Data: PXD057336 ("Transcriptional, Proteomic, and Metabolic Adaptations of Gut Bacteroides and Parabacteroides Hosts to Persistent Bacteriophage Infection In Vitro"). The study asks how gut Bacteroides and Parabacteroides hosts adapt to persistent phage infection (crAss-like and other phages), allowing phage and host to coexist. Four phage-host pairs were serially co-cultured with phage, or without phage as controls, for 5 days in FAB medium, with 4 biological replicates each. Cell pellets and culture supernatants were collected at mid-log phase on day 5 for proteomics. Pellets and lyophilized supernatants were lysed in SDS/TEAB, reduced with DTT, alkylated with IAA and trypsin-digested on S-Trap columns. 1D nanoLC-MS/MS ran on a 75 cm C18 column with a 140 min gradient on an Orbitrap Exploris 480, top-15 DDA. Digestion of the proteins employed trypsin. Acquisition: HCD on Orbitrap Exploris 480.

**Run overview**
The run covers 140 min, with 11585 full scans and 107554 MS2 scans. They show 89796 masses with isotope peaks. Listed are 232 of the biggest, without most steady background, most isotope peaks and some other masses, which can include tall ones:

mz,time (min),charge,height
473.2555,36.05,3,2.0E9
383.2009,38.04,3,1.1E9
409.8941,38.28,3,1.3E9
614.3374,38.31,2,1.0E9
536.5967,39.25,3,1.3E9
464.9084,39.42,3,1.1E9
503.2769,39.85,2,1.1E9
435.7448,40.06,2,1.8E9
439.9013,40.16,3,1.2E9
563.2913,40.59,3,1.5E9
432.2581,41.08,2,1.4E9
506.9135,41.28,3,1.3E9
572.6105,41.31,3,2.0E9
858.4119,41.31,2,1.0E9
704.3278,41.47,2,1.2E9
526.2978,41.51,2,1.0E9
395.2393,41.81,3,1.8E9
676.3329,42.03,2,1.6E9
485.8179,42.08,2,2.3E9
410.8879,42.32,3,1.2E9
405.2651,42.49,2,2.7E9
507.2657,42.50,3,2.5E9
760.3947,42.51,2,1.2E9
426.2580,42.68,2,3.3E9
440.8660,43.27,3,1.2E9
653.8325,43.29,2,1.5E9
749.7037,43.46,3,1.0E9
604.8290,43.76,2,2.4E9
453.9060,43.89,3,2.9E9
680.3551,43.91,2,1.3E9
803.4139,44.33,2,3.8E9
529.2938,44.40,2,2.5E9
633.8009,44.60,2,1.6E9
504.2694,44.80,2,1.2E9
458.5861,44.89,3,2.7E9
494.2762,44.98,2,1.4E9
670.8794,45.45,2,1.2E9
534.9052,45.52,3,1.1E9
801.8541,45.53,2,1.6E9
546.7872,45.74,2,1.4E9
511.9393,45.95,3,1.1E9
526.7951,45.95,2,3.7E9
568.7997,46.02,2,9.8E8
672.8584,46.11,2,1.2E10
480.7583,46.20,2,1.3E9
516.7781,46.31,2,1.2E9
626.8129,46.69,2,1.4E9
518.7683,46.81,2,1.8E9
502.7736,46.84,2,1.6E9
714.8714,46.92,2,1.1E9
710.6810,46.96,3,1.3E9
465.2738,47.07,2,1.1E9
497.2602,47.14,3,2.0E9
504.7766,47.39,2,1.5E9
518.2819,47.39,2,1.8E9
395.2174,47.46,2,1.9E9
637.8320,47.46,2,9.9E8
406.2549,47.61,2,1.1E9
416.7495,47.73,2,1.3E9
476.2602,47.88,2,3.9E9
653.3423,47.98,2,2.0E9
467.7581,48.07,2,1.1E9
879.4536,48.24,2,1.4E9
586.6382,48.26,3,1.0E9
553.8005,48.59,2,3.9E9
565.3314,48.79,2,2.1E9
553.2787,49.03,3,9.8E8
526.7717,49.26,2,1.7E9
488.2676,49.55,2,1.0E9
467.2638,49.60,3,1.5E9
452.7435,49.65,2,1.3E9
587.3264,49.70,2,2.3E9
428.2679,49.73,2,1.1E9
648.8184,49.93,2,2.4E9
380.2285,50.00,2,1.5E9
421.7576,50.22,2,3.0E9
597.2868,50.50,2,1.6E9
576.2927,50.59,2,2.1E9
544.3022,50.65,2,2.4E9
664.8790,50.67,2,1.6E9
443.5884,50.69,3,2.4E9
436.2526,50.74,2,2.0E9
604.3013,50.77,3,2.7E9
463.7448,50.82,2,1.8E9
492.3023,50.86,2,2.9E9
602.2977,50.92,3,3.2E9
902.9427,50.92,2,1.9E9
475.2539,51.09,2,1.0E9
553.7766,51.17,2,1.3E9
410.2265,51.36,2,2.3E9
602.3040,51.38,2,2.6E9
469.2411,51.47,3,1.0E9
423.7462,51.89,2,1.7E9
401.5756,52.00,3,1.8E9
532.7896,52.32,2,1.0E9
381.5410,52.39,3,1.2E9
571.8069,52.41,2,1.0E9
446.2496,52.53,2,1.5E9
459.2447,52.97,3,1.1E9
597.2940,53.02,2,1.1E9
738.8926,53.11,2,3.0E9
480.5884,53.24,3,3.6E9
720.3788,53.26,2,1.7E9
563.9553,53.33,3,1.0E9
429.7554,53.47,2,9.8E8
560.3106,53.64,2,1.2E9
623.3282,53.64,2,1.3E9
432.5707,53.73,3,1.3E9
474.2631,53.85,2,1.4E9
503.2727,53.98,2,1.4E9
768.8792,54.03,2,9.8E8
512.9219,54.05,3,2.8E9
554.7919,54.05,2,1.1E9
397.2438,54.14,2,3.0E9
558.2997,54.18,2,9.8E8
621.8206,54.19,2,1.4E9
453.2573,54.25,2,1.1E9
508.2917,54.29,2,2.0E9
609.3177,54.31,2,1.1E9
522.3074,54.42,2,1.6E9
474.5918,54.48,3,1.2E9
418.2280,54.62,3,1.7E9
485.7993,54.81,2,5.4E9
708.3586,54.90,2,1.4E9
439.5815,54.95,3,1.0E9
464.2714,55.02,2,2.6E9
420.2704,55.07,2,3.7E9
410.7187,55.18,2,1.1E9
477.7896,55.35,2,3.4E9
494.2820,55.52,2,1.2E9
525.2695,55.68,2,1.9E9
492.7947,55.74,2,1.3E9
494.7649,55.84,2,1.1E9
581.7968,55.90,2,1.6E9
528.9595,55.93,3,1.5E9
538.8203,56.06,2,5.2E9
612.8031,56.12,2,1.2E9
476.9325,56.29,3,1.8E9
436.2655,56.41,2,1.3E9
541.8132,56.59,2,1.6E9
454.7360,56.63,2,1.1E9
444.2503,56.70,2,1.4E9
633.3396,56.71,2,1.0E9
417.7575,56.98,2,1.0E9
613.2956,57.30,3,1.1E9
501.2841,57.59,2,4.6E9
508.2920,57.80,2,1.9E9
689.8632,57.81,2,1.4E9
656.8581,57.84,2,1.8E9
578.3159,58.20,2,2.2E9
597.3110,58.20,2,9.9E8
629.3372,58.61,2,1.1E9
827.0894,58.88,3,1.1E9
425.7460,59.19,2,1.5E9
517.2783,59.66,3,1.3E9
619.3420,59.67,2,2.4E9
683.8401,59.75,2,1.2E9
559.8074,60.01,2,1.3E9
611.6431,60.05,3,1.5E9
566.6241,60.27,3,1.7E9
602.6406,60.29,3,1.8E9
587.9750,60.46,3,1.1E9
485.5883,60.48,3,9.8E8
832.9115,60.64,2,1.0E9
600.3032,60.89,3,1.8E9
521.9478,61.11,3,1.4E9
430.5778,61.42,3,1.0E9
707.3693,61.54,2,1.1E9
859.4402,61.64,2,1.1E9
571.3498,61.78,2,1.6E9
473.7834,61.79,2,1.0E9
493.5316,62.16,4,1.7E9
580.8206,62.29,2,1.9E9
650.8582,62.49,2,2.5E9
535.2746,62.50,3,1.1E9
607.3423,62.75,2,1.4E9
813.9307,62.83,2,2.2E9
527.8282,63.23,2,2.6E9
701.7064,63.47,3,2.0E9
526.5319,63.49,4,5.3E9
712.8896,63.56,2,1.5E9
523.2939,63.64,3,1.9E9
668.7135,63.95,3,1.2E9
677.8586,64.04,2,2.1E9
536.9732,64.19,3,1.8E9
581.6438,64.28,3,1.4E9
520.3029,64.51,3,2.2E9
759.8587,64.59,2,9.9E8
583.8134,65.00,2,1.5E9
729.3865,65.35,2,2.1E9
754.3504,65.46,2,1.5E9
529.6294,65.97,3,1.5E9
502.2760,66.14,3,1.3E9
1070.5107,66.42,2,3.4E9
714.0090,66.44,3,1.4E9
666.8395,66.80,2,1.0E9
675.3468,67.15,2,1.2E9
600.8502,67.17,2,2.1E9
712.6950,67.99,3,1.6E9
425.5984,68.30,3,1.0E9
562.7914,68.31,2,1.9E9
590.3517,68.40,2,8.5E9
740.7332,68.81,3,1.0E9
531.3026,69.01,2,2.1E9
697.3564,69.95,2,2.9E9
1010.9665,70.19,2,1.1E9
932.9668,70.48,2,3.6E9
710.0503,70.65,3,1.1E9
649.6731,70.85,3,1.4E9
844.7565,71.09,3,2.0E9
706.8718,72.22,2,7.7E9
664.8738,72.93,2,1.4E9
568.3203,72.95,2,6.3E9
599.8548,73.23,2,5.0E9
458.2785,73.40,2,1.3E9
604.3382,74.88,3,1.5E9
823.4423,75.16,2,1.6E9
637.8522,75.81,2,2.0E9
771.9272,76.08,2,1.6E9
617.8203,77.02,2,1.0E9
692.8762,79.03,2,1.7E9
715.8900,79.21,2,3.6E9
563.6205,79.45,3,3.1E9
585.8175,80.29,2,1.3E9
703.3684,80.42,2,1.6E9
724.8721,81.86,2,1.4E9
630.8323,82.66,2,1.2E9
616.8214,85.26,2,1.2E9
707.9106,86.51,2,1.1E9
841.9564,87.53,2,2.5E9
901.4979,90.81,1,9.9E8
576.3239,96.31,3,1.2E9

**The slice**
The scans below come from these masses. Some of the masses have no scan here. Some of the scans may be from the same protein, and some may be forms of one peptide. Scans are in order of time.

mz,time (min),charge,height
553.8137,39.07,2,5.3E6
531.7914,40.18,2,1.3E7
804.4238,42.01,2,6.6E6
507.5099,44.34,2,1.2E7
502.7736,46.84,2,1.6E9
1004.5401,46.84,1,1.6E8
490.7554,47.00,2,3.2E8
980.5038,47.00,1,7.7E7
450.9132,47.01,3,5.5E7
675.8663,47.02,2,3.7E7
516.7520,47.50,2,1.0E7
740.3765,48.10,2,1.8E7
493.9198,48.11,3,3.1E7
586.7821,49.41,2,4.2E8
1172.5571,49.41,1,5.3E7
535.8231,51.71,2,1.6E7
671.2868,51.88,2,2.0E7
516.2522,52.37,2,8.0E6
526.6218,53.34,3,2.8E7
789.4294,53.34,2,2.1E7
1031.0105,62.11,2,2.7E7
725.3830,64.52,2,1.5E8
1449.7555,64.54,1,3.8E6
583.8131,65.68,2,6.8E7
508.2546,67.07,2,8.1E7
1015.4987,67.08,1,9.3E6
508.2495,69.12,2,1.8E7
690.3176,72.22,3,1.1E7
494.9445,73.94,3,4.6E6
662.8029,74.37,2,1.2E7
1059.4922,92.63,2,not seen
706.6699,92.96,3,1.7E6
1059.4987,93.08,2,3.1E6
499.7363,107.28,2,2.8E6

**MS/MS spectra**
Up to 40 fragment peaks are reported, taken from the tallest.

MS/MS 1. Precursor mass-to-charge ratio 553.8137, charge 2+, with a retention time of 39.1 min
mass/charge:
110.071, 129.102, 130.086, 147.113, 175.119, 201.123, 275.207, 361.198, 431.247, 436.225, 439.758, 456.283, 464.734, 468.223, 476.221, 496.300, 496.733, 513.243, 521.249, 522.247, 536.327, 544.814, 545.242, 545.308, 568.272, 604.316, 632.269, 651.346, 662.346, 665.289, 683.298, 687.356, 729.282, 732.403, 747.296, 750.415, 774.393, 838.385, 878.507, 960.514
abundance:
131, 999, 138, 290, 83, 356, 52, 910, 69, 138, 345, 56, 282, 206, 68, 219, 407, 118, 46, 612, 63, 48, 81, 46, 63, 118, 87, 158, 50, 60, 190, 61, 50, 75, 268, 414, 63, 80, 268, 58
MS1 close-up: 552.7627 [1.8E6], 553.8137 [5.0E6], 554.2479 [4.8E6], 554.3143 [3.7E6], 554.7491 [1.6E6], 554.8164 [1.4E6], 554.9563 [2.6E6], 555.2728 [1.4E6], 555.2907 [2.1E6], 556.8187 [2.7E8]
Top hit: DIKVDNFKK
ID confidence: 0.99
Fragment assignments: 129.102 -> y1-H2O; 130.086 -> y1-NH3; 147.113 -> y1; 201.123 -> a2; 275.207 -> y2; 431.247 -> y7-NH3^2+; 439.758 -> y7^2+; 456.283 -> b4; 496.300 -> y8^2+; 651.346 -> y5; 732.403 -> y6-H2O; 750.415 -> y6; 878.507 -> y7; 960.514 -> b8

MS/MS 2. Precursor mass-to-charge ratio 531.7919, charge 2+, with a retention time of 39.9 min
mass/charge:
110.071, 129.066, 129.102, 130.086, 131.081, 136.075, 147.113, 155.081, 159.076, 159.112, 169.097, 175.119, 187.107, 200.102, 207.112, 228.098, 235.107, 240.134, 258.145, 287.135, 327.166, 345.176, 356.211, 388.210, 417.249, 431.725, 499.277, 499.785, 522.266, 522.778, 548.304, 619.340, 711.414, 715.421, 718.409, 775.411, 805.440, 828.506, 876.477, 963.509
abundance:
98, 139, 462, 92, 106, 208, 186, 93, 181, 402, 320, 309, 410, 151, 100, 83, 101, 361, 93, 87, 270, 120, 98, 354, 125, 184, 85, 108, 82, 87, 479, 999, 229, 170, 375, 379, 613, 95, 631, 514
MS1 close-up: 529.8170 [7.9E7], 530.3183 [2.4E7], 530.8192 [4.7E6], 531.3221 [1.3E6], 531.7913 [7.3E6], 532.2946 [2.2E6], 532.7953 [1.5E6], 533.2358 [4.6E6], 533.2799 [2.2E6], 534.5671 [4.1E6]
Top hit: VSASVAGSGSIK
ID confidence: 0.99
Fragment assignments: 129.066 -> AG internal; 129.102 -> y1-H2O; 130.086 -> y1-NH3; 131.081 -> SA-CO internal; 147.113 -> y1; 159.076 -> SA internal; 159.112 -> a2; 169.097 -> b2-H2O; 187.107 -> b2; 240.134 -> b3-H2O; 258.145 -> b3; 327.166 -> b4-H2O; 345.176 -> b4; 548.304 -> y6; 619.340 -> y7; 718.409 -> y8; 805.440 -> y9; 876.477 -> y10; 963.509 -> y11

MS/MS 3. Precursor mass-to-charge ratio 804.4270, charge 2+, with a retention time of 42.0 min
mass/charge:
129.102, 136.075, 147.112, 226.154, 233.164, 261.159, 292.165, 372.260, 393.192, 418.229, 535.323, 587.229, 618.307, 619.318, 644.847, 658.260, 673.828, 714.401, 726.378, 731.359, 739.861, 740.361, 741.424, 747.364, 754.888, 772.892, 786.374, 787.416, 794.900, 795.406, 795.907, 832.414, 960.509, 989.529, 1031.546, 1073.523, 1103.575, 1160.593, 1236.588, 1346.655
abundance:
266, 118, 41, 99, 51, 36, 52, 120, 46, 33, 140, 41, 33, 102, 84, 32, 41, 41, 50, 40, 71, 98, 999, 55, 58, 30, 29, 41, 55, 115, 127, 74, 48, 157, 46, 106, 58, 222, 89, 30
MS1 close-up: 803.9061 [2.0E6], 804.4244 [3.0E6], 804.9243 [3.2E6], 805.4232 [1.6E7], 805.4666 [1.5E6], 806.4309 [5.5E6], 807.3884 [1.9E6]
Top hit: VGYKGNPELDYPKK
ID confidence: 0.99
Fragment assignments: 129.102 -> a2; 136.075 -> imm(Y); 147.112 -> y1; 226.154 -> PK internal; 292.165 -> a3; 372.260 -> y3; 535.323 -> y4; 619.318 -> b6; 644.847 -> y11^2+; 726.378 -> y12^2+; 754.888 -> y13^2+; 795.907 -> prec-NH3^2+; 989.529 -> y8; 1073.523 -> b10; 1103.575 -> y9; 1160.593 -> y10; 1236.588 -> b11
Probable co-eluting peptide: IFEDAAKAEERAEK (2+, m/z 803.91): 261.159 -> b2; 832.414 -> y7; 960.509 -> y8; 1031.546 -> y9; 1346.655 -> y12

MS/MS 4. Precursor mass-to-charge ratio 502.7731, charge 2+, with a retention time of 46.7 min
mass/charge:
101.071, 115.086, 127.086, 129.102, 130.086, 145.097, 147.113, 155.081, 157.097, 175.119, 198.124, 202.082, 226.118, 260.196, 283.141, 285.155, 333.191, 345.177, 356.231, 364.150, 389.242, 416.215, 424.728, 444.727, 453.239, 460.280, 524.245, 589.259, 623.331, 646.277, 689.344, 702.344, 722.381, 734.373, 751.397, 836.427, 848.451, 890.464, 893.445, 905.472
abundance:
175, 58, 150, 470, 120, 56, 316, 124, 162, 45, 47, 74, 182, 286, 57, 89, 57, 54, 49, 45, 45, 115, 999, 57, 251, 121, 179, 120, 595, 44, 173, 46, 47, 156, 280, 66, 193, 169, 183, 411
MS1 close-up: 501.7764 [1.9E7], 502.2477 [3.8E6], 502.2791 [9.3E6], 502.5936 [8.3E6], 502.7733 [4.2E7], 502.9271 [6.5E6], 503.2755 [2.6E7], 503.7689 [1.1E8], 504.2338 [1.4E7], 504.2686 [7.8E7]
Top hit: VGPQYAEIK
ID confidence: 0.99
Fragment assignments: 101.071 -> imm(Q); 127.086 -> GP-CO internal; 129.102 -> a2; 130.086 -> y1-NH3; 147.113 -> y1; 155.081 -> GP internal; 157.097 -> b2; 198.124 -> PQ-CO internal; 226.118 -> PQ internal; 260.196 -> y2; 283.141 -> GPQ internal; 364.150 -> YAE internal; 389.242 -> y3; 416.215 -> y7-NH3^2+; 424.728 -> y7^2+; 444.727 -> y8-NH3^2+; 453.239 -> y8^2+; 460.280 -> y4; 589.259 -> PQYAE internal; 702.344 -> PQYAEI internal; 734.373 -> y6-NH3; 751.397 -> y6; 848.451 -> y7; 905.472 -> y8
Probable co-eluting peptide: IGNVVGYER (2+, m/z 503.77): 175.119 -> y1; 285.155 -> b3; 524.245 -> y4; 722.381 -> y6; 836.427 -> y7; 893.445 -> y8

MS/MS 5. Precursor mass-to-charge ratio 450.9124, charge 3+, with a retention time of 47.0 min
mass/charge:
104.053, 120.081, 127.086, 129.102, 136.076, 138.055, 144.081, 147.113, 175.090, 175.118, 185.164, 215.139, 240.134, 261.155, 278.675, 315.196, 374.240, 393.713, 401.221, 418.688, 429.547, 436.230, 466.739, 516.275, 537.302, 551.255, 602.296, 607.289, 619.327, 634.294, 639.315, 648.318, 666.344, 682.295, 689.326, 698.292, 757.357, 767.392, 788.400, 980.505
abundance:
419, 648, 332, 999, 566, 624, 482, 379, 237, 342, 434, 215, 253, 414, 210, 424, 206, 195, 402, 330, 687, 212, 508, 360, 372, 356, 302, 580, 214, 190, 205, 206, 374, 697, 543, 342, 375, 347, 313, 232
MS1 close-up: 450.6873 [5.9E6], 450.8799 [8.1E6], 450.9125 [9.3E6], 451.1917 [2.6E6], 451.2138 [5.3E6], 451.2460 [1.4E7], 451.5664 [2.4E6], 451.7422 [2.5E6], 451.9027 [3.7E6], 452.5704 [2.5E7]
Top hit: IEKNVTEYLNK
ID confidence: 0.99
Fragment assignments: 129.102 -> y1-H2O; 136.076 -> imm(Y); 147.113 -> y1; 215.139 -> a2; 261.155 -> y2; 374.240 -> y3; 537.302 -> y4; 619.327 -> y10^2+; 666.344 -> y5; 767.392 -> y6; 980.505 -> y8

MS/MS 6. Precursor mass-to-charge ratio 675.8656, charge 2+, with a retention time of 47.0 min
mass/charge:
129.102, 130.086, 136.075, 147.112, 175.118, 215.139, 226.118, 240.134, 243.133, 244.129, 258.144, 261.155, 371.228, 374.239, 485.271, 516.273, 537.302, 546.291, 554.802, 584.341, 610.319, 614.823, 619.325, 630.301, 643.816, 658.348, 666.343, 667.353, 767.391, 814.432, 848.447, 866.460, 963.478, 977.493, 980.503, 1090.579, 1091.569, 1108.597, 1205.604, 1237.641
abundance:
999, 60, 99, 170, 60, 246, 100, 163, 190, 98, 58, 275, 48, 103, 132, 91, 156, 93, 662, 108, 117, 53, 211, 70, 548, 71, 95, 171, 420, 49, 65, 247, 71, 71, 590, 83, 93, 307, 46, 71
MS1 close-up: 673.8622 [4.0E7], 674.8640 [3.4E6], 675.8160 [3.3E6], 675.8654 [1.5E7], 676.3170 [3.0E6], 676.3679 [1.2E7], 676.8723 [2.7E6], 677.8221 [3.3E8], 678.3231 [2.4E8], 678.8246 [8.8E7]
The same neutral mass as scan 5, at another charge and at about the same time. Shared peaks include that scan's y1, y2, y3, y4, y5, y6, y8 and y10^2+.
Top hit: IEKNVTEYLNK
ID confidence: 0.99
Fragment assignments: 129.102 -> y1-H2O; 130.086 -> y1-NH3; 136.075 -> imm(Y); 147.112 -> y1; 215.139 -> a2; 240.134 -> EK-H2O internal; 243.133 -> b2; 244.129 -> y2-NH3; 258.144 -> EK internal; 261.155 -> y2; 371.228 -> b3; 374.239 -> y3; 485.271 -> b4; 537.302 -> y4; 546.291 -> y9-NH3^2+; 554.802 -> y9^2+; 584.341 -> b5; 610.319 -> y10-H2O^2+; 619.325 -> y10^2+; 666.343 -> y5; 667.353 -> prec-NH3^2+; 767.391 -> y6; 814.432 -> b7; 848.447 -> y7-H2O; 866.460 -> y7; 963.478 -> y8-NH3; 977.493 -> b8; 980.503 -> y8; 1090.579 -> b9; 1091.569 -> y9-NH3; 1108.597 -> y9; 1237.641 -> y10

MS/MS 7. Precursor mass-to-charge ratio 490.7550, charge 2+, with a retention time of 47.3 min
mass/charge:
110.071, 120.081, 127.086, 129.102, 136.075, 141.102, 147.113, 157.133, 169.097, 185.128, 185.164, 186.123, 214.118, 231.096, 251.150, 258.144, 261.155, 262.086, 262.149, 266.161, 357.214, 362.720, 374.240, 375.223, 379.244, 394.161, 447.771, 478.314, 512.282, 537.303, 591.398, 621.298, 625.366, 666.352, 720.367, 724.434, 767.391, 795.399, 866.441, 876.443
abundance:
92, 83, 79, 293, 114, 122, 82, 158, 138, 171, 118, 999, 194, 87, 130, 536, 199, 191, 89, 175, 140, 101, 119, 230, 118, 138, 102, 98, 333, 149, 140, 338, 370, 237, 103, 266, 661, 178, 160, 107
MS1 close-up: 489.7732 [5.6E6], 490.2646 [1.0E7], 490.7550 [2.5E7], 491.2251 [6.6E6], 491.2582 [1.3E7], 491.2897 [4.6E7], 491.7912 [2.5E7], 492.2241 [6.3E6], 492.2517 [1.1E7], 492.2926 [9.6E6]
Relative to scan 5, the neutral mass is about 370.22 Da lighter. Shared peaks include scan 5's y1, y2, y3, y4 and y6.
Top hit: NVTEYLNK
ID confidence: 0.99
Fragment assignments: 129.102 -> y1-H2O; 136.075 -> imm(Y); 147.113 -> y1; 186.123 -> a2; 214.118 -> b2; 261.155 -> y2; 357.214 -> y3-NH3; 374.240 -> y3; 394.161 -> TEY internal; 537.303 -> y4; 767.391 -> y6
Probable co-eluting peptide: SGLVIHKLD (2+, m/z 491.29): 258.144 -> b3; 375.223 -> y3; 512.282 -> y4; 625.366 -> y5; 724.434 -> y6

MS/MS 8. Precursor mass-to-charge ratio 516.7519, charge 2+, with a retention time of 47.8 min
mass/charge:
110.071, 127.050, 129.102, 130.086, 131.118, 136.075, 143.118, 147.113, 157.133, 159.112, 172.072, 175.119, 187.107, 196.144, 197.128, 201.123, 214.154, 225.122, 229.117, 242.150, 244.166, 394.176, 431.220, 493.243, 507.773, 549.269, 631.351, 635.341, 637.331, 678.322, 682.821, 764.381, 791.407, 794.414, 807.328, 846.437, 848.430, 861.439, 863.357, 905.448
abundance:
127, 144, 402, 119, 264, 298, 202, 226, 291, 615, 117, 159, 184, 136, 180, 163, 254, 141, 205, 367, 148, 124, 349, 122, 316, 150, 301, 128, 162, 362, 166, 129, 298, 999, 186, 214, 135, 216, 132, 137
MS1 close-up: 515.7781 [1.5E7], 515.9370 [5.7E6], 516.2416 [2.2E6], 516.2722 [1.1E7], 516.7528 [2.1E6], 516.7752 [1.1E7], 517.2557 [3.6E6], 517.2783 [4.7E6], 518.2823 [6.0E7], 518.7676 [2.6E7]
Top hit: GNPELDYPK
ID confidence: 0.99
Fragment assignments: 129.102 -> y1-H2O; 130.086 -> y1-NH3; 136.075 -> imm(Y); 147.113 -> y1; 172.072 -> b2; 244.166 -> y2; 431.220 -> y7^2+; 493.243 -> b5-H2O; 635.341 -> y5; 764.381 -> y6; 861.439 -> y7

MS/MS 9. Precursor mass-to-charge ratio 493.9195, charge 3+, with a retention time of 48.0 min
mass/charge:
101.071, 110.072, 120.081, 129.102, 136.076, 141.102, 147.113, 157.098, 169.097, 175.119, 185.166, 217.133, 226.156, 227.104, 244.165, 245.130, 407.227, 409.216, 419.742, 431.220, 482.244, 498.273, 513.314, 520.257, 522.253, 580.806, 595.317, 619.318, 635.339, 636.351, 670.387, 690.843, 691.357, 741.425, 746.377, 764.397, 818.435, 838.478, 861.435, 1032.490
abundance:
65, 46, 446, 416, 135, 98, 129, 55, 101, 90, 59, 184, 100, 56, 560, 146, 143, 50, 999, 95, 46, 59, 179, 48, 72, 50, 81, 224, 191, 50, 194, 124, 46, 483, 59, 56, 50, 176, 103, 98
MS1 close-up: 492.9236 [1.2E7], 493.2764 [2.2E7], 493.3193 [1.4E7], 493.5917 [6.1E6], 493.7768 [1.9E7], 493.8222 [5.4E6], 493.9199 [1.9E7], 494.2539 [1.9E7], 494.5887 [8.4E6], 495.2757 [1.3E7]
Relative to scan 3, this peptide measures about 128.10 Da lighter. Shared peaks include scan 3's b6 and y1. Shifted by that mass, divided by the ion's charge: scan 3's y4 to 407.227 (y3 here), y8 to 861.435 (y7 here), y10 to 1032.490 (y9 here), y11^2+ to 580.806 (y10^2+ here), y13^2+ to 690.843 (y12^2+ here).
Top hit: VGYKGNPELDYPK
ID confidence: 0.99
Fragment assignments: 129.102 -> a2; 136.076 -> imm(Y); 147.113 -> y1; 157.098 -> b2; 226.156 -> y2-H2O; 244.165 -> y2; 407.227 -> y3; 431.220 -> y7^2+; 522.253 -> y4; 580.806 -> y10^2+; 619.318 -> b6; 635.339 -> y5; 690.843 -> y12^2+; 746.377 -> y6-H2O; 861.435 -> y7; 1032.490 -> y9

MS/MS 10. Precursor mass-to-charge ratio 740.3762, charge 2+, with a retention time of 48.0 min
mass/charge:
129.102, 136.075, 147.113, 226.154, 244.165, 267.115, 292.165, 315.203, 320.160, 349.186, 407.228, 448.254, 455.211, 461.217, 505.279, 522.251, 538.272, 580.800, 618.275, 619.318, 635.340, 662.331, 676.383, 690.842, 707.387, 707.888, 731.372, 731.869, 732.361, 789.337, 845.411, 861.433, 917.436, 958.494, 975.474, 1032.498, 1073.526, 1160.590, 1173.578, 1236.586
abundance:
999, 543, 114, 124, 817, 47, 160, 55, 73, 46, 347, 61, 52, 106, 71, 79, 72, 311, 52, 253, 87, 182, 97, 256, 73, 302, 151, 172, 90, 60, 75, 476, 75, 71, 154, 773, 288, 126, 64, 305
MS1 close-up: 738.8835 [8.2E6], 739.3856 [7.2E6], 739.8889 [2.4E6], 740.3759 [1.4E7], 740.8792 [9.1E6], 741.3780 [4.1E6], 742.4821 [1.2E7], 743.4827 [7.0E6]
The same neutral mass as scan 9, at another charge and at about the same time. Shared peaks include that scan's y2, y3, y4, y5, y7, y9, y10^2+ and y12^2+.
Top hit: VGYKGNPELDYPK
ID confidence: 0.99
Fragment assignments: 129.102 -> a2; 136.075 -> imm(Y); 147.113 -> y1; 226.154 -> y2-H2O; 244.165 -> y2; 292.165 -> a3; 320.160 -> b3; 349.186 -> GYK internal; 407.228 -> y3; 448.254 -> b4; 455.211 -> PELD internal; 505.279 -> b5; 522.251 -> y4; 580.800 -> y10^2+; 618.275 -> PELDY internal; 619.318 -> b6; 635.340 -> y5; 662.331 -> y11^2+; 690.842 -> y12^2+; 731.372 -> prec-H2O^2+; 731.869 -> prec-NH3^2+; 845.411 -> b8; 861.433 -> y7; 958.494 -> b9; 975.474 -> y8; 1032.498 -> y9; 1073.526 -> b10; 1160.590 -> y10; 1236.586 -> b11

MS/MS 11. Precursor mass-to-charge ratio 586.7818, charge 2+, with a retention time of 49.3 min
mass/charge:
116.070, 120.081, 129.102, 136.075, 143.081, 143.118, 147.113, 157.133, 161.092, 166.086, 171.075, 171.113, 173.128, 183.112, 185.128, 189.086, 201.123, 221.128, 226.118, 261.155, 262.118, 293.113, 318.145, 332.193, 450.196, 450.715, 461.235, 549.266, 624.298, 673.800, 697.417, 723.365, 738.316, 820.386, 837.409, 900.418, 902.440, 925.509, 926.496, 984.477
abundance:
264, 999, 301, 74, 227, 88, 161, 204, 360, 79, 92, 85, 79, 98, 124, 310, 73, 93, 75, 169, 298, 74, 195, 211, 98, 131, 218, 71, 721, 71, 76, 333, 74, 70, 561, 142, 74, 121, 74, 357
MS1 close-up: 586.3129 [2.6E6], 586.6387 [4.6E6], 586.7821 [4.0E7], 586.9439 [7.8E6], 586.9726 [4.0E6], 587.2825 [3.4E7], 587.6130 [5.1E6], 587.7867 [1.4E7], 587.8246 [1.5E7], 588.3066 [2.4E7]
Top hit: STFNVYEANK
ID confidence: 0.99
Fragment assignments: 120.081 -> imm(F); 129.102 -> y1-H2O; 136.075 -> imm(Y); 147.113 -> y1; 161.092 -> a2; 171.075 -> b2-H2O; 189.086 -> b2; 261.155 -> y2; 262.118 -> FN internal; 293.113 -> YE internal; 318.145 -> b3-H2O; 332.193 -> y3; 450.196 -> b4; 461.235 -> y4; 549.266 -> b5; 624.298 -> y5; 723.365 -> y6; 820.386 -> y7-NH3; 837.409 -> y7; 984.477 -> y8

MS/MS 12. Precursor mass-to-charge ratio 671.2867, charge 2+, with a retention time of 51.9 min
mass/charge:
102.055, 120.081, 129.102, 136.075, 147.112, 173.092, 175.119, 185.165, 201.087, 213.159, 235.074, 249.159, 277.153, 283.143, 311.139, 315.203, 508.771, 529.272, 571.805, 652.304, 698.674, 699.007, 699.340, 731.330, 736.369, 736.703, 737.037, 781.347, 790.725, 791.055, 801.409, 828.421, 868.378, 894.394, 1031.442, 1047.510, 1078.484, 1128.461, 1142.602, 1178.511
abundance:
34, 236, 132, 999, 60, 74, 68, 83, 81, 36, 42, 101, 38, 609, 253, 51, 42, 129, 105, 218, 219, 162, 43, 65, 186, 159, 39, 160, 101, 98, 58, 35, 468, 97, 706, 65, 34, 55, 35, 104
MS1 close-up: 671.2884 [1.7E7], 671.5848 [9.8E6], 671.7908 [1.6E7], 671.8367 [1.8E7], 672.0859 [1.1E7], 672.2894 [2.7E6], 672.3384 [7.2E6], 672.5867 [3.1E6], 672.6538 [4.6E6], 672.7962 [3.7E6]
Top hit: YFYSEGYQER
ID confidence: 0.90
Fragment assignments: 102.055 -> imm(E); 120.081 -> imm(F); 136.075 -> imm(Y); 175.119 -> y1; 283.143 -> a2; 311.139 -> b2; 652.304 -> y5; 781.347 -> y6; 868.378 -> y7; 1031.442 -> y8; 1178.511 -> y9
Probable co-eluting peptide: VLSM[+15.9949]YSDPEQR (2+, m/z 670.81): 213.159 -> b2; 529.272 -> y4; 731.330 -> y6; 894.394 -> y7; 1128.461 -> y9

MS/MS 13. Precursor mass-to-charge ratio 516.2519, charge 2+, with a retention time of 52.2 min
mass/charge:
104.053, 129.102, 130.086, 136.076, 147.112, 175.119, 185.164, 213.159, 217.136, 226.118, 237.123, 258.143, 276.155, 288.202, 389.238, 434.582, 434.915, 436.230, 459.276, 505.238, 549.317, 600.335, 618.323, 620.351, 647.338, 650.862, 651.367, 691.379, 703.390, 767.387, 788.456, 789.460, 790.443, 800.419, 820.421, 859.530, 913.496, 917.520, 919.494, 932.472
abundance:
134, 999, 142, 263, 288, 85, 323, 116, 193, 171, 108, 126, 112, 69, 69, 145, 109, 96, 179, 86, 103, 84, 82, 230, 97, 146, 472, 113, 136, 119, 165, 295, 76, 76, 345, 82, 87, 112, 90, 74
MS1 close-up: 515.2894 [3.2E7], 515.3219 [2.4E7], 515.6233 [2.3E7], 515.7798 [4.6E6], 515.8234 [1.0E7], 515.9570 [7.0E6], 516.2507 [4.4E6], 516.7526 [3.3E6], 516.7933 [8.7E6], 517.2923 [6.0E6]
Top hit: YTM[+15.9949]ALFNR
ID confidence: 0.99
Fragment assignments: 104.053 -> imm(M); 136.076 -> imm(Y); 175.119 -> y1; 237.123 -> a2; 436.230 -> y3; 549.317 -> y4; 620.351 -> y5; 703.390 -> y6-CH4SO; 767.387 -> y6

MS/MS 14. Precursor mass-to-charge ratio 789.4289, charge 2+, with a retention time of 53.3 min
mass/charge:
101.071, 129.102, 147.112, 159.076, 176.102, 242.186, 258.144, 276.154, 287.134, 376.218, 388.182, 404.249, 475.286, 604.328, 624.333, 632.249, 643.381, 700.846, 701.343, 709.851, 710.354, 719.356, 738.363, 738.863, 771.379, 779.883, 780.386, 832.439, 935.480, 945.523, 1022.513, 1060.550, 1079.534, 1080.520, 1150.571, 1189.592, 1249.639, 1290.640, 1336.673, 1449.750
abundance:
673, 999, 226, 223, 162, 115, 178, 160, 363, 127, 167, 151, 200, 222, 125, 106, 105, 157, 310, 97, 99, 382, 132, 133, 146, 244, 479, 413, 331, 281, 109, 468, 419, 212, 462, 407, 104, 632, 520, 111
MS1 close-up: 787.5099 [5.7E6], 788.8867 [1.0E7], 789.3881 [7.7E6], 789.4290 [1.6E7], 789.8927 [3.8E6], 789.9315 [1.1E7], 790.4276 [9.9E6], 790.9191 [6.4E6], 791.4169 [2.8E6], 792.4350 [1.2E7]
Top hit: KISVAGSPDVTFTQK
ID confidence: 0.99
Fragment assignments: 101.071 -> imm(Q); 129.102 -> y1-H2O; 147.112 -> y1; 242.186 -> b2; 258.144 -> y2-NH3; 376.218 -> y3; 624.333 -> y5; 643.381 -> b7; 935.480 -> y8; 1022.513 -> y9; 1079.534 -> y10; 1150.571 -> y11; 1249.639 -> y12; 1336.673 -> y13; 1449.750 -> y14

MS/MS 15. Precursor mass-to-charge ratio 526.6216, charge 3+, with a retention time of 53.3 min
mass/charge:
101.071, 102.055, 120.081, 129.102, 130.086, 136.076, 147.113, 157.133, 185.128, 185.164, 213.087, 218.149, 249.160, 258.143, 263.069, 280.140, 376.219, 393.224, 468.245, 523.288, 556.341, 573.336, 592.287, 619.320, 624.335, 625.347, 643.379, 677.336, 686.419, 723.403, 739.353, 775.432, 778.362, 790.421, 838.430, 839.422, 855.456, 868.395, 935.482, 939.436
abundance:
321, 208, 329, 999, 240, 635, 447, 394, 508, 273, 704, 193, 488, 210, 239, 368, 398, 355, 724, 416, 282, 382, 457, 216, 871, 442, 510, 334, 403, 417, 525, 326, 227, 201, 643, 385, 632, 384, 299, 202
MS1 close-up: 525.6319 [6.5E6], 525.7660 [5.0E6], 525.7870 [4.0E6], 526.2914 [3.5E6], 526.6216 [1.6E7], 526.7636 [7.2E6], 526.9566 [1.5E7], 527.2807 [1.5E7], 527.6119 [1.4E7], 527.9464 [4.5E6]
The same neutral mass as scan 14, in a different charge state and at about the same time. Recurring here: scan 14's b7, y1, y3, y5 and y8.
Top hit: KISVAGSPDVTFTQK
ID confidence: 0.99
Fragment assignments: 101.071 -> imm(Q); 120.081 -> imm(F); 129.102 -> y1-H2O; 130.086 -> y1-NH3; 147.113 -> y1; 258.143 -> y2-NH3; 376.219 -> y3; 468.245 -> y8^2+; 523.288 -> y4; 556.341 -> b6; 624.335 -> y5; 643.379 -> b7; 723.403 -> y6; 838.430 -> y7; 855.456 -> b9; 935.482 -> y8
Probable co-eluting peptide: AAHLPEQM[+15.9949]IQNIAK (3+, m/z 527.28): 218.149 -> y2; 280.140 -> b3; 393.224 -> b4; 573.336 -> y5; 619.320 -> b6; 686.419 -> y6

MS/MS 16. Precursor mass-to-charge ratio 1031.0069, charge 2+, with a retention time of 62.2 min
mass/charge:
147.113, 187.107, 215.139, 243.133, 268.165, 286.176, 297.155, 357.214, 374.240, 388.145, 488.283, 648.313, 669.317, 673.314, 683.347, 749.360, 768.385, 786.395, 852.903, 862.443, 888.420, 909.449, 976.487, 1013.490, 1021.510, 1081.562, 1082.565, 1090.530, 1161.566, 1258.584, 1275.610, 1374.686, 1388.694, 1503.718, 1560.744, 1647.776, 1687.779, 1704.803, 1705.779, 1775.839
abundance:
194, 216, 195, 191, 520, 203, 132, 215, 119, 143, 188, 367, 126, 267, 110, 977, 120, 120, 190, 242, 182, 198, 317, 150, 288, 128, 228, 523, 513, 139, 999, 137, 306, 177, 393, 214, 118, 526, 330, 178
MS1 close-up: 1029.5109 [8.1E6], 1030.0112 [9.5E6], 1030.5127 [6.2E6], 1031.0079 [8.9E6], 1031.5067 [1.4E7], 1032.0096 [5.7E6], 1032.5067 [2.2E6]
Top hit: VSVAGSGDINANNITC[+57.0215]NNLK
ID confidence: 0.99
Fragment assignments: 147.113 -> y1; 187.107 -> b2; 215.139 -> IT internal; 268.165 -> b3-H2O; 286.176 -> b3; 357.214 -> b4; 374.240 -> y3; 488.283 -> y4; 648.313 -> y5; 673.314 -> b8; 749.360 -> y6; 768.385 -> b9-H2O; 786.395 -> b9; 852.903 -> y16^2+; 862.443 -> y7; 888.420 -> y17^2+; 976.487 -> y8; 1090.530 -> y9; 1161.566 -> y10; 1258.584 -> y11-NH3; 1275.610 -> y11; 1388.694 -> y12; 1503.718 -> y13; 1560.744 -> y14; 1647.776 -> y15; 1687.779 -> b17; 1704.803 -> y16; 1775.839 -> y17

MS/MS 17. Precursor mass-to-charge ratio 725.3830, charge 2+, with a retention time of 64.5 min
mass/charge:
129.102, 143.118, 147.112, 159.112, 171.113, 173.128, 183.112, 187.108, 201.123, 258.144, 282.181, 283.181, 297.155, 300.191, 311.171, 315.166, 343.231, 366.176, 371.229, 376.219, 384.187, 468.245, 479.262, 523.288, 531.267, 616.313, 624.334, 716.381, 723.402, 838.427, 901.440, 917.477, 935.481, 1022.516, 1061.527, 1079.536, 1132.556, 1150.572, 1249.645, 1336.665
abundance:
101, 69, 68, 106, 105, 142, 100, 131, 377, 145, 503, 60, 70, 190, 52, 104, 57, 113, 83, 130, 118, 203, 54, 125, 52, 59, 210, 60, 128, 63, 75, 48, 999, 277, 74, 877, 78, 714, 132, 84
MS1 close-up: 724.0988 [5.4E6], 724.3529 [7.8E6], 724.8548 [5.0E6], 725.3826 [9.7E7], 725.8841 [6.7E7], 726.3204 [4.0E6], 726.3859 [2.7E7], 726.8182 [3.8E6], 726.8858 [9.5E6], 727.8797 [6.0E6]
Relative to scan 15, this peptide measures about 128.09 Da lighter. The peaks in common include scan 15's y1, y3, y4, y5, y6, y7, y8 and y8^2+.
Top hit: ISVAGSPDVTFTQK
ID confidence: 0.99
Fragment assignments: 129.102 -> y1-H2O; 143.118 -> VA-CO internal; 147.112 -> y1; 159.112 -> SV-CO internal; 171.113 -> VA internal; 173.128 -> a2; 183.112 -> b2-H2O; 187.108 -> SV internal; 201.123 -> b2; 258.144 -> y2-NH3; 282.181 -> b3-H2O; 300.191 -> b3; 315.166 -> SVAG internal; 343.231 -> a4; 371.229 -> b4; 376.219 -> y3; 468.245 -> y8^2+; 523.288 -> y4; 531.267 -> y10-H2O^2+; 616.313 -> y12-H2O^2+; 624.334 -> y5; 716.381 -> prec-H2O^2+; 723.402 -> y6; 838.427 -> y7; 917.477 -> y8-H2O; 935.481 -> y8; 1022.516 -> y9; 1061.527 -> y10-H2O; 1079.536 -> y10; 1132.556 -> y11-H2O; 1150.572 -> y11; 1249.645 -> y12; 1336.665 -> y13

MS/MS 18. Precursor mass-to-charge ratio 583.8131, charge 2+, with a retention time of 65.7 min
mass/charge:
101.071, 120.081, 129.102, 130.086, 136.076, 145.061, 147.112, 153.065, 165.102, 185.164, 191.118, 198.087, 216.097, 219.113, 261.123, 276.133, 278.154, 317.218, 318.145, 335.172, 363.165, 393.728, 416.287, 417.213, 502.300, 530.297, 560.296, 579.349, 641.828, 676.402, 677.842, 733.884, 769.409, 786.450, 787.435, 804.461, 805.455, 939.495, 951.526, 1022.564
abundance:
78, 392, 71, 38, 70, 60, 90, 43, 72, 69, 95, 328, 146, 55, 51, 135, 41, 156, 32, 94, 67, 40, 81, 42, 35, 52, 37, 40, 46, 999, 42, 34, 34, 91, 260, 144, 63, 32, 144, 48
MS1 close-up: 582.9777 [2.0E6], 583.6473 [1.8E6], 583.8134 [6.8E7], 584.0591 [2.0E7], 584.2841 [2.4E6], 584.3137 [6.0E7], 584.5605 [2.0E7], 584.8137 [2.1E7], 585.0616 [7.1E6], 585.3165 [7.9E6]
Top hit: GSAFQPYVGLK
ID confidence: 0.99
Fragment assignments: 101.071 -> imm(Q); 120.081 -> imm(F); 129.102 -> y1-H2O; 130.086 -> y1-NH3; 136.076 -> imm(Y); 145.061 -> b2; 147.112 -> y1; 191.118 -> AF-CO internal; 198.087 -> b3-H2O; 216.097 -> b3; 219.113 -> AF internal; 261.123 -> PY internal; 276.133 -> FQ internal; 317.218 -> y3; 335.172 -> a4; 363.165 -> b4; 416.287 -> y4; 417.213 -> PYVG internal; 530.297 -> PYVGL internal; 579.349 -> y5; 676.402 -> y6; 787.435 -> y7-NH3; 804.461 -> y7; 951.526 -> y8; 1022.564 -> y9

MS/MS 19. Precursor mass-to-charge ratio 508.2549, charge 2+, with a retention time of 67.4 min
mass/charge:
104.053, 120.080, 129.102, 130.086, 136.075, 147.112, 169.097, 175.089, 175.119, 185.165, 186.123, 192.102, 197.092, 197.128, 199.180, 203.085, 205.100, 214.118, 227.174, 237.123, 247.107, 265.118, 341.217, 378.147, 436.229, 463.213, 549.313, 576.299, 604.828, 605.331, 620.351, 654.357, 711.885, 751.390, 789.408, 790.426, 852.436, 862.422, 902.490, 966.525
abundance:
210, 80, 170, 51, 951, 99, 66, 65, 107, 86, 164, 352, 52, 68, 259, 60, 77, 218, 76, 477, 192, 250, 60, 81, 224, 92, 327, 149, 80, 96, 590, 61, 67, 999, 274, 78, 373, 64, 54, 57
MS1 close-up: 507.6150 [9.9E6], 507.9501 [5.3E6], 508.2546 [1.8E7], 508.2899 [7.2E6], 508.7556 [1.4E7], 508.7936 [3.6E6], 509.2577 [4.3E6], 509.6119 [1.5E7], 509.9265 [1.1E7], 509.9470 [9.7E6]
Compared with scan 13, the neutral mass is about 15.99 Da lighter. Shared peaks include that scan's y1, y3, y4 and y5. Moved by the same mass: that scan's y6 to 751.390.
Top hit: YTMALFNR
ID confidence: 0.99
Fragment assignments: 104.053 -> imm(M); 120.080 -> imm(F); 136.075 -> imm(Y); 175.089 -> MA-CO internal; 175.119 -> y1; 203.085 -> MA internal; 237.123 -> a2; 247.107 -> b2-H2O; 265.118 -> b2; 378.147 -> b3-H2O; 436.229 -> y3; 549.313 -> y4; 620.351 -> y5; 751.390 -> y6; 852.436 -> y7
Probable co-eluting peptide: IINVLGSDGK (2+, m/z 508.29): 147.112 -> y1; 227.174 -> b2; 341.217 -> b3; 463.213 -> y5; 576.299 -> y6; 789.408 -> y8; 902.490 -> y9

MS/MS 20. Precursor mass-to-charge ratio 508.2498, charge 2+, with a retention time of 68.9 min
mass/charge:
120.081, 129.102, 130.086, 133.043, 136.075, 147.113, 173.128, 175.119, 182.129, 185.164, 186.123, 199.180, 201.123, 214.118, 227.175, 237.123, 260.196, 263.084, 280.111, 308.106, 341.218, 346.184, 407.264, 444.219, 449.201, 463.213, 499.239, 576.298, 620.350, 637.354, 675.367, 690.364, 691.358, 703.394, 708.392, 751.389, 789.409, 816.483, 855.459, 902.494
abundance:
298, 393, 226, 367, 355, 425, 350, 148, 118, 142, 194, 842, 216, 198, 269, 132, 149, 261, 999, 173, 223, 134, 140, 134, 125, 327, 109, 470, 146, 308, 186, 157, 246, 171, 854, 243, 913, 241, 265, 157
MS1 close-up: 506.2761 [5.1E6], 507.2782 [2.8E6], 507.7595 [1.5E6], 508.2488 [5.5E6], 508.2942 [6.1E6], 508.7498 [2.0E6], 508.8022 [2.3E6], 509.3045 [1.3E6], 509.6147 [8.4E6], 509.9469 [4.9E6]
Top hit: C[+57.0215]FATEFLK
ID confidence: 0.99
Fragment assignments: 120.081 -> imm(F); 129.102 -> y1-H2O; 130.086 -> y1-NH3; 133.043 -> a1; 147.113 -> y1; 260.196 -> y2; 280.111 -> a2; 308.106 -> b2; 346.184 -> y6-NH3^2+; 407.264 -> y3; 449.201 -> FATE internal; 499.239 -> prec-H2O^2+; 637.354 -> y5; 691.358 -> y6-NH3; 708.392 -> y6; 855.459 -> y7
Probable co-eluting peptide: IINVLGSDGK (2+, m/z 508.29): 227.175 -> b2; 341.218 -> b3; 463.213 -> y5; 576.298 -> y6; 675.367 -> y7; 789.409 -> y8; 902.494 -> y9

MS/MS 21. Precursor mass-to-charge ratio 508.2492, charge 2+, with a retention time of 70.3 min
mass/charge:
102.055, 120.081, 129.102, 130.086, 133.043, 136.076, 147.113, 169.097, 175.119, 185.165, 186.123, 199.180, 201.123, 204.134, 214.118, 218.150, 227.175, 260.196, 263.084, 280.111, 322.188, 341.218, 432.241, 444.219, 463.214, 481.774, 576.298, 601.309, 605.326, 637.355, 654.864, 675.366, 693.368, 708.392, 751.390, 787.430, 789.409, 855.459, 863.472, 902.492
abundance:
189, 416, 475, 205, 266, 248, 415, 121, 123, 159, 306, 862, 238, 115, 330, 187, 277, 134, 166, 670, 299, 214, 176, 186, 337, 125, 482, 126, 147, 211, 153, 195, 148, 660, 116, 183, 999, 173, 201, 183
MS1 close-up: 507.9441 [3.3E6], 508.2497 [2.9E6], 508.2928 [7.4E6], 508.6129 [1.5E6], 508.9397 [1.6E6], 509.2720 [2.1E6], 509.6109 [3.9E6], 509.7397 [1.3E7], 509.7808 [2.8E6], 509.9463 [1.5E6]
The same precursor as scan 20. Recurring here: that scan's y1, y2, y5, y6 and y7.
Top hit: C[+57.0215]FATEFLK
ID confidence: 0.99
Fragment assignments: 102.055 -> imm(E); 120.081 -> imm(F); 129.102 -> y1-H2O; 130.086 -> y1-NH3; 133.043 -> a1; 147.113 -> y1; 260.196 -> y2; 280.111 -> a2; 637.355 -> y5; 708.392 -> y6; 855.459 -> y7
Probable co-eluting peptide: IINVLGSDGK (2+, m/z 508.29): 204.134 -> y2; 227.175 -> b2; 341.218 -> b3; 463.214 -> y5; 576.298 -> y6; 675.366 -> y7; 789.409 -> y8; 902.492 -> y9

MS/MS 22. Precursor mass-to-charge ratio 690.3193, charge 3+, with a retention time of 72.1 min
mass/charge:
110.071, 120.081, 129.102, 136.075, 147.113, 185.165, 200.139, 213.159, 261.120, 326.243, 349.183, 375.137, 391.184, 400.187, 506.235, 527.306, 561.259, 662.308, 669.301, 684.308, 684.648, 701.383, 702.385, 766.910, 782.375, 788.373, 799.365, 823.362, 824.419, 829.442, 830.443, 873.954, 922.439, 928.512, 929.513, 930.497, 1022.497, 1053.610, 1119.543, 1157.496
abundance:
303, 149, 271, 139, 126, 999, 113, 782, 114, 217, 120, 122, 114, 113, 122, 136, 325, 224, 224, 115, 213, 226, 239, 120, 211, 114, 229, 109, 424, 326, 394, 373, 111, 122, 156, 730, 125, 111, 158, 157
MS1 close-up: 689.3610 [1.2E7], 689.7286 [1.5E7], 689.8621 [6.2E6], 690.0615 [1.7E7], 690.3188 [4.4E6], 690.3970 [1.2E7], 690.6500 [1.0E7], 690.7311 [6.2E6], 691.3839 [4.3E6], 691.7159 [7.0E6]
Top hit: HN[-17.0265]GTIYLMDEIHTPDSSR
ID confidence: 0.35
Fragment assignments: 110.071 -> imm(H); 136.075 -> imm(Y); 349.183 -> y3; 375.137 -> b4-H2O; 391.184 -> y7-H2O^2+; 400.187 -> y7^2+; 506.235 -> b5; 561.259 -> y5; 662.308 -> y6; 669.301 -> b6; 684.308 -> prec-H2O^3+; 684.648 -> prec-NH3^3+; 782.375 -> b7; 799.365 -> y7; 1157.496 -> b10

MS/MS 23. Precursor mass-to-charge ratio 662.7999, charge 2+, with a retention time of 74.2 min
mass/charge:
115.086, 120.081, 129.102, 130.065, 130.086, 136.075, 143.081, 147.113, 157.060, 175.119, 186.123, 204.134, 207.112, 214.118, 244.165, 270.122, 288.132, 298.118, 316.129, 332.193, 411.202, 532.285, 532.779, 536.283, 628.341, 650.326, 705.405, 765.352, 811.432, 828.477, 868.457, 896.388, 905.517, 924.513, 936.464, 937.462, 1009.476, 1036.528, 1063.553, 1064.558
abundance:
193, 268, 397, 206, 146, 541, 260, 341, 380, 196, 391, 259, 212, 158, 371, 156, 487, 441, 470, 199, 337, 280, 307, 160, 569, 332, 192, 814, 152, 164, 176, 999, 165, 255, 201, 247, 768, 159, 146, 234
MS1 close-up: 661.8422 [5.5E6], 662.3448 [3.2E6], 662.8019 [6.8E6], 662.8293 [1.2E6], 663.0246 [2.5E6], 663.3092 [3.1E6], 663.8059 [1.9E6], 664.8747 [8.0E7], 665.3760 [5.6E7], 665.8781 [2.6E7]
Top hit: EWLMDNGFQGK
ID confidence: 0.99
Fragment assignments: 120.081 -> imm(F); 129.102 -> y1-H2O; 130.086 -> y1-NH3; 147.113 -> y1; 186.123 -> y2-H2O; 204.134 -> y2; 288.132 -> a2; 298.118 -> b2-H2O; 316.129 -> b2; 332.193 -> y3; 411.202 -> b3-H2O; 536.283 -> y5; 650.326 -> y6; 765.352 -> y7; 896.388 -> y8; 1009.476 -> y9

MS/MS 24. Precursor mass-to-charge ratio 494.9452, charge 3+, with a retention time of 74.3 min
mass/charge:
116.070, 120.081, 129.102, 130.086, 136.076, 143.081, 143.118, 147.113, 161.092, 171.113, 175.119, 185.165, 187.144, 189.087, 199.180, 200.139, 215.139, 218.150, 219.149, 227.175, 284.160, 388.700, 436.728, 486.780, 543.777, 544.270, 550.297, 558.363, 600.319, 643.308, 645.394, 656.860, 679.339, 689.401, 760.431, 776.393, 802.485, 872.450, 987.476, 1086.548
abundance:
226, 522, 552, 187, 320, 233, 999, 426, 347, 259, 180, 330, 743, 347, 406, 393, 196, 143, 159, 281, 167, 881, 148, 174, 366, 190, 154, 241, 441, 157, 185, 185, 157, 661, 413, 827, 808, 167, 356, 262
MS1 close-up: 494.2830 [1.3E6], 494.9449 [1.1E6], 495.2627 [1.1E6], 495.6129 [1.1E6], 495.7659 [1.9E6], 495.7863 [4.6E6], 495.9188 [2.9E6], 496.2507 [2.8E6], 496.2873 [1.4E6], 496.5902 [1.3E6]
Top hit: GLILVDTKYEFGK
ID confidence: 0.99
Fragment assignments: 120.081 -> imm(F); 129.102 -> y1-H2O; 130.086 -> y1-NH3; 136.076 -> imm(Y); 143.118 -> a2; 147.113 -> y1; 171.113 -> b2; 436.728 -> y7^2+; 543.777 -> y9^2+; 600.319 -> y10^2+; 643.308 -> y5; 656.860 -> y11^2+; 872.450 -> y7; 987.476 -> y8; 1086.548 -> y9

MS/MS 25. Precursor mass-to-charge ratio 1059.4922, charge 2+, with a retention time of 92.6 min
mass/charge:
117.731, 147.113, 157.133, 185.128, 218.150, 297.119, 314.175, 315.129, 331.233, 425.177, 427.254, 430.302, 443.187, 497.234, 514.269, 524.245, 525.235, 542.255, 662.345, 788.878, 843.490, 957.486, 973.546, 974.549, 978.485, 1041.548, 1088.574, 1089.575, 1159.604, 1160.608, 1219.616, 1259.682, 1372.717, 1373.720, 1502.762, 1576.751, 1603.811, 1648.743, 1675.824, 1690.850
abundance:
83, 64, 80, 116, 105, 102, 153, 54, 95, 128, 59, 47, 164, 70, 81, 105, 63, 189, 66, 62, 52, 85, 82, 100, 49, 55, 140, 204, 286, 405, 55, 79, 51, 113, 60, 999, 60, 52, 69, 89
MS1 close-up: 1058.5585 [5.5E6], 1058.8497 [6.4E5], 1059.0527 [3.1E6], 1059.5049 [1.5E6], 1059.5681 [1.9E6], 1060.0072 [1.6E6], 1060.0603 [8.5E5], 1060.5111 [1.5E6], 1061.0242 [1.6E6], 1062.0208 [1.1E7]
Top hit: EGQQVPEMTDEIVASISER
ID confidence: 0.90
Fragment assignments: 297.119 -> b3-H2O; 315.129 -> b3; 425.177 -> b4-H2O; 443.187 -> b4; 524.245 -> b5-H2O; 542.255 -> b5; 662.345 -> y6; 788.878 -> y14^2+; 1219.616 -> y11; 1576.751 -> y14; 1675.824 -> y15

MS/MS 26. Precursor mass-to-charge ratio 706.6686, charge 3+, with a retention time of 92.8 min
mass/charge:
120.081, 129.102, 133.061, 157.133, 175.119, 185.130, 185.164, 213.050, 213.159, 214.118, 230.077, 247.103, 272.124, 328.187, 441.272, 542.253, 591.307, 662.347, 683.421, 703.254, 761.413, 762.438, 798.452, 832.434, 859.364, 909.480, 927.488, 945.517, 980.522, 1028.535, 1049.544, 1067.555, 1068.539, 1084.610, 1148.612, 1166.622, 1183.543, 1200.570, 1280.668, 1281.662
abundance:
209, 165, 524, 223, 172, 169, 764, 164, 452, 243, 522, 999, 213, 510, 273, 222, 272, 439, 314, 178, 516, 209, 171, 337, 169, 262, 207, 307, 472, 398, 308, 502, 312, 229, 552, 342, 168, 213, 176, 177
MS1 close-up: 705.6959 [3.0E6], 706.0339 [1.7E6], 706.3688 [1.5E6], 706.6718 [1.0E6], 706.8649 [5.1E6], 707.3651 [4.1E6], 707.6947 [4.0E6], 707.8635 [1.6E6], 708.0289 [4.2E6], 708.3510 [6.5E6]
Top hit: EGQQVPEMTDEIVASISER
ID confidence: 0.90
Fragment assignments: 175.119 -> y1; 542.253 -> b5; 591.307 -> y5; 662.347 -> y6; 761.413 -> y7
Probable co-eluting peptide: VLDLIAHM[+15.9949]ASVNN (2+, m/z 706.86): 133.061 -> y1; 213.159 -> b2; 247.103 -> y2; 328.187 -> b3; 441.272 -> b4; 859.364 -> y8; 909.480 -> b8; 980.522 -> b9; 1067.555 -> b10; 1166.622 -> b11; 1200.570 -> y11; 1280.668 -> b12

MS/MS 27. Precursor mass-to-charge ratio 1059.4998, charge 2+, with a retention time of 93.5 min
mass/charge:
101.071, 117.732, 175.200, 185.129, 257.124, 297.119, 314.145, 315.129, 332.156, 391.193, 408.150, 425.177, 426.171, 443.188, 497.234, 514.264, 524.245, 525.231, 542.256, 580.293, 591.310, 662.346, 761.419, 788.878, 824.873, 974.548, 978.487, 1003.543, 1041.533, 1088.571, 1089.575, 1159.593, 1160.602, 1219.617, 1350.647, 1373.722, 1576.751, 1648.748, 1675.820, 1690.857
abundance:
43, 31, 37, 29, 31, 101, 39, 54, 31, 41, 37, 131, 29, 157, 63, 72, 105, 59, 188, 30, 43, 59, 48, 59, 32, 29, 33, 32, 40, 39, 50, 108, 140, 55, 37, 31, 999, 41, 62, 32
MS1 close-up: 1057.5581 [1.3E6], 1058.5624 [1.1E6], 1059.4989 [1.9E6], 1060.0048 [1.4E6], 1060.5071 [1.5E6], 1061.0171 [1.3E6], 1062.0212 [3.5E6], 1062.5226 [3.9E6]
The same neutral mass as scan 26, at another charge. The peaks in common include that scan's b5, y5, y6 and y7.
Top hit: EGQQVPEMTDEIVASISER
ID confidence: 0.99
Fragment assignments: 101.071 -> imm(Q); 257.124 -> QQ internal; 297.119 -> b3-H2O; 314.145 -> GQQ internal; 315.129 -> b3; 391.193 -> y3; 425.177 -> b4-H2O; 443.188 -> b4; 514.264 -> a5; 524.245 -> b5-H2O; 525.231 -> b5-NH3; 542.256 -> b5; 591.310 -> y5; 662.346 -> y6; 761.419 -> y7; 788.878 -> y14^2+; 1003.543 -> y9; 1219.617 -> y11; 1350.647 -> y12; 1576.751 -> y14; 1675.820 -> y15

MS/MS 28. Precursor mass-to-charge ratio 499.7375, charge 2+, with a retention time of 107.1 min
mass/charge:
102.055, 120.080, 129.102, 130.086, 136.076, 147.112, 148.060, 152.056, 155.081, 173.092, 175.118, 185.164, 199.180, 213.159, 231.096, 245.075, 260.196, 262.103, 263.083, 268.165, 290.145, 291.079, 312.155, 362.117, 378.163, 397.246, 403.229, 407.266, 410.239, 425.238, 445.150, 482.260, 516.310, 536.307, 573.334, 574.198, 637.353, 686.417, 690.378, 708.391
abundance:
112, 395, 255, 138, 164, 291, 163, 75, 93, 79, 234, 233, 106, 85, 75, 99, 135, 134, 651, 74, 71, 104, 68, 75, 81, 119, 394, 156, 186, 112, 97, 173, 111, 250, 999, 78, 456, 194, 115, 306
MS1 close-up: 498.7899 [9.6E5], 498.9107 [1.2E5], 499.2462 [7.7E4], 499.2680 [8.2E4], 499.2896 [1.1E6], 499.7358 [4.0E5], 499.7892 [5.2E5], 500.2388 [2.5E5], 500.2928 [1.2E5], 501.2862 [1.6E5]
Compared with scan 21, the neutral mass is about 17.02 Da lighter. Shared peaks include that scan's y1, y2, y5 and y6.
Top hit: C[+39.9949]FATEFLK
ID confidence: 0.75
Fragment assignments: 102.055 -> imm(E); 120.080 -> imm(F); 129.102 -> y1-H2O; 130.086 -> y1-NH3; 147.112 -> y1; 155.081 -> AT-H2O internal; 173.092 -> AT internal; 231.096 -> TE internal; 260.196 -> y2; 263.083 -> a2; 291.079 -> b2; 362.117 -> b3; 378.163 -> TEF internal; 407.266 -> y3; 445.150 -> b4-H2O; 536.307 -> y4; 574.198 -> b5-H2O; 637.353 -> y5; 690.378 -> y6-H2O; 708.391 -> y6

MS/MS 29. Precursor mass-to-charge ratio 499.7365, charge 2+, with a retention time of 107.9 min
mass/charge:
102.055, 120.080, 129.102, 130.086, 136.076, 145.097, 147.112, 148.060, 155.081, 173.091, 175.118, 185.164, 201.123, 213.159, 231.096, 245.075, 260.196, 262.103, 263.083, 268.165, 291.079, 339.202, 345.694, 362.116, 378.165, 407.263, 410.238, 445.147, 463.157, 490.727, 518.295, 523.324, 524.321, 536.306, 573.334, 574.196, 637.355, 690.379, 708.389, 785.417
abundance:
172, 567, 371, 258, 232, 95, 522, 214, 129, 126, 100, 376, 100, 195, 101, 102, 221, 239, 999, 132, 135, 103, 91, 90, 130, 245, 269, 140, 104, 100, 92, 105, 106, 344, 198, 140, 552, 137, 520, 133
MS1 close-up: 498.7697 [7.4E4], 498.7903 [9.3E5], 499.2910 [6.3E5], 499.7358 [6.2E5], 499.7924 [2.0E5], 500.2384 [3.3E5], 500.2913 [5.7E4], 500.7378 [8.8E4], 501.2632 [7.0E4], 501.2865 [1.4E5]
Relative to scan 21, this peptide measures about 17.03 Da lighter. Recurring here: scan 21's y1, y2, y5 and y6.
Top hit: C[+39.9949]FATEFLK
ID confidence: 0.75
Fragment assignments: 102.055 -> imm(E); 120.080 -> imm(F); 129.102 -> y1-H2O; 130.086 -> y1-NH3; 145.097 -> AT-CO internal; 147.112 -> y1; 155.081 -> AT-H2O internal; 173.091 -> AT internal; 231.096 -> TE internal; 260.196 -> y2; 263.083 -> a2; 291.079 -> b2; 345.694 -> y6-H2O^2+; 362.116 -> b3; 378.165 -> TEF internal; 407.263 -> y3; 490.727 -> prec-H2O^2+; 518.295 -> y4-H2O; 536.306 -> y4; 574.196 -> b5-H2O; 637.355 -> y5; 690.379 -> y6-H2O; 708.389 -> y6

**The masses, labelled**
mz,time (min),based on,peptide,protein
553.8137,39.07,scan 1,DIKVDNFKK,Putative auto-transporter adhesin head GIN domain-containing protein (A0A6N2X268)
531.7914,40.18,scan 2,VSASVAGSGSIK,Putative auto-transporter adhesin head GIN domain-containing protein (A0A6N2X268)
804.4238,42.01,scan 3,VGYKGNPELDYPKK,Putative auto-transporter adhesin head GIN domain-containing protein (A0A6N2X268)
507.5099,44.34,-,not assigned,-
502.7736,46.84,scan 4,VGPQYAEIK,Outer membrane protein beta-barrel domain-containing protein (A0A139LVC2)
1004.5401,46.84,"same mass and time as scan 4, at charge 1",VGPQYAEIK,Outer membrane protein beta-barrel domain-containing protein (A0A139LVC2)
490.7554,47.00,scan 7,NVTEYLNK,purC
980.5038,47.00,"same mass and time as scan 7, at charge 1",NVTEYLNK,purC
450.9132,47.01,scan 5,IEKNVTEYLNK,purC
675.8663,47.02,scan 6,IEKNVTEYLNK,purC
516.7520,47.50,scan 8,GNPELDYPK,Putative auto-transporter adhesin head GIN domain-containing protein (A0A6N2X268)
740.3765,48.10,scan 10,VGYKGNPELDYPK,Putative auto-transporter adhesin head GIN domain-containing protein (A0A6N2X268)
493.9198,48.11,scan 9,VGYKGNPELDYPK,Putative auto-transporter adhesin head GIN domain-containing protein (A0A6N2X268)
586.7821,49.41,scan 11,STFNVYEANK,Outer membrane protein beta-barrel domain-containing protein (A0A139LVC2)
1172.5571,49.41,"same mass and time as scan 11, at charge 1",STFNVYEANK,Outer membrane protein beta-barrel domain-containing protein (A0A139LVC2)
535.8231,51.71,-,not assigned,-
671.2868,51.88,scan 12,YFYSEGYQER,purC
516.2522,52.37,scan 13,YTM[+15.9949]ALFNR,purC
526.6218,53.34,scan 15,KISVAGSPDVTFTQK,Putative auto-transporter adhesin head GIN domain-containing protein (A0A6N2X268)
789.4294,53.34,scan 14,KISVAGSPDVTFTQK,Putative auto-transporter adhesin head GIN domain-containing protein (A0A6N2X268)
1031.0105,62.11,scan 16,VSVAGSGDINANNITC[+57.0215]NNLK,Putative auto-transporter adhesin head GIN domain-containing protein (A0A6N2X268)
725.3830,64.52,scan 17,ISVAGSPDVTFTQK,Putative auto-transporter adhesin head GIN domain-containing protein (A0A6N2X268)
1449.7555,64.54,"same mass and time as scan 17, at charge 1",ISVAGSPDVTFTQK,Putative auto-transporter adhesin head GIN domain-containing protein (A0A6N2X268)
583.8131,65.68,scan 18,GSAFQPYVGLK,Outer membrane protein beta-barrel domain-containing protein (A0A139LVC2)
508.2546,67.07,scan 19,YTMALFNR,purC
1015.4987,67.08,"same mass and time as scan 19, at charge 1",YTMALFNR,purC
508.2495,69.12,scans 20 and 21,C[+57.0215]FATEFLK,Putative auto-transporter adhesin head GIN domain-containing protein (A0A6N2X268)
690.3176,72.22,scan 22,HN[-17.0265]GTIYLMDEIHTPDSSR (only a guess),"purC, if the peptide is right"
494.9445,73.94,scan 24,GLILVDTKYEFGK,purC
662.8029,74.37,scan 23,EWLMDNGFQGK,purC
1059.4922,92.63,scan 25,EGQQVPEMTDEIVASISER,purC
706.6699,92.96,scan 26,EGQQVPEMTDEIVASISER,purC
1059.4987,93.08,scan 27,EGQQVPEMTDEIVASISER,purC
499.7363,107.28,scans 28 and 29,C[+39.9949]FATEFLK (uncertain),"Putative auto-transporter adhesin head GIN domain-containing protein (A0A6N2X268), if the peptide is right"

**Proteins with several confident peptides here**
- Scans 1, 2, 3, 8, 9, 10, 14, 15, 16, 17, 20 and 21: 9 peptides of Putative auto-transporter adhesin head GIN domain-containing protein (BILFYP9_04091, A0A6N2X268, Bacteroides intestinalis). These scans cover residues 55-77, 173-192, 250-269 and 278-291 of its 296 residues. Scans 28 and 29 may belong here too.
- Scans 4, 11 and 18: 3 peptides of Outer membrane protein beta-barrel domain-containing protein (HMPREF2531_00184, A0A139LVC2, Bacteroides intestinalis). These scans cover residues 122-151 of its 209 residues.
- Scans 5, 6, 7, 12, 13, 19, 23, 24, 25, 26 and 27: 7 peptides of Phosphoribosylaminoimidazole-succinocarboxamide synthase (purC, A0A139LFQ4, Bacteroides intestinalis). These scans cover residues 192-199, 208-220, 239-248, 265-294 and 319-329 of its 329 residues. Scan 22 may belong here too.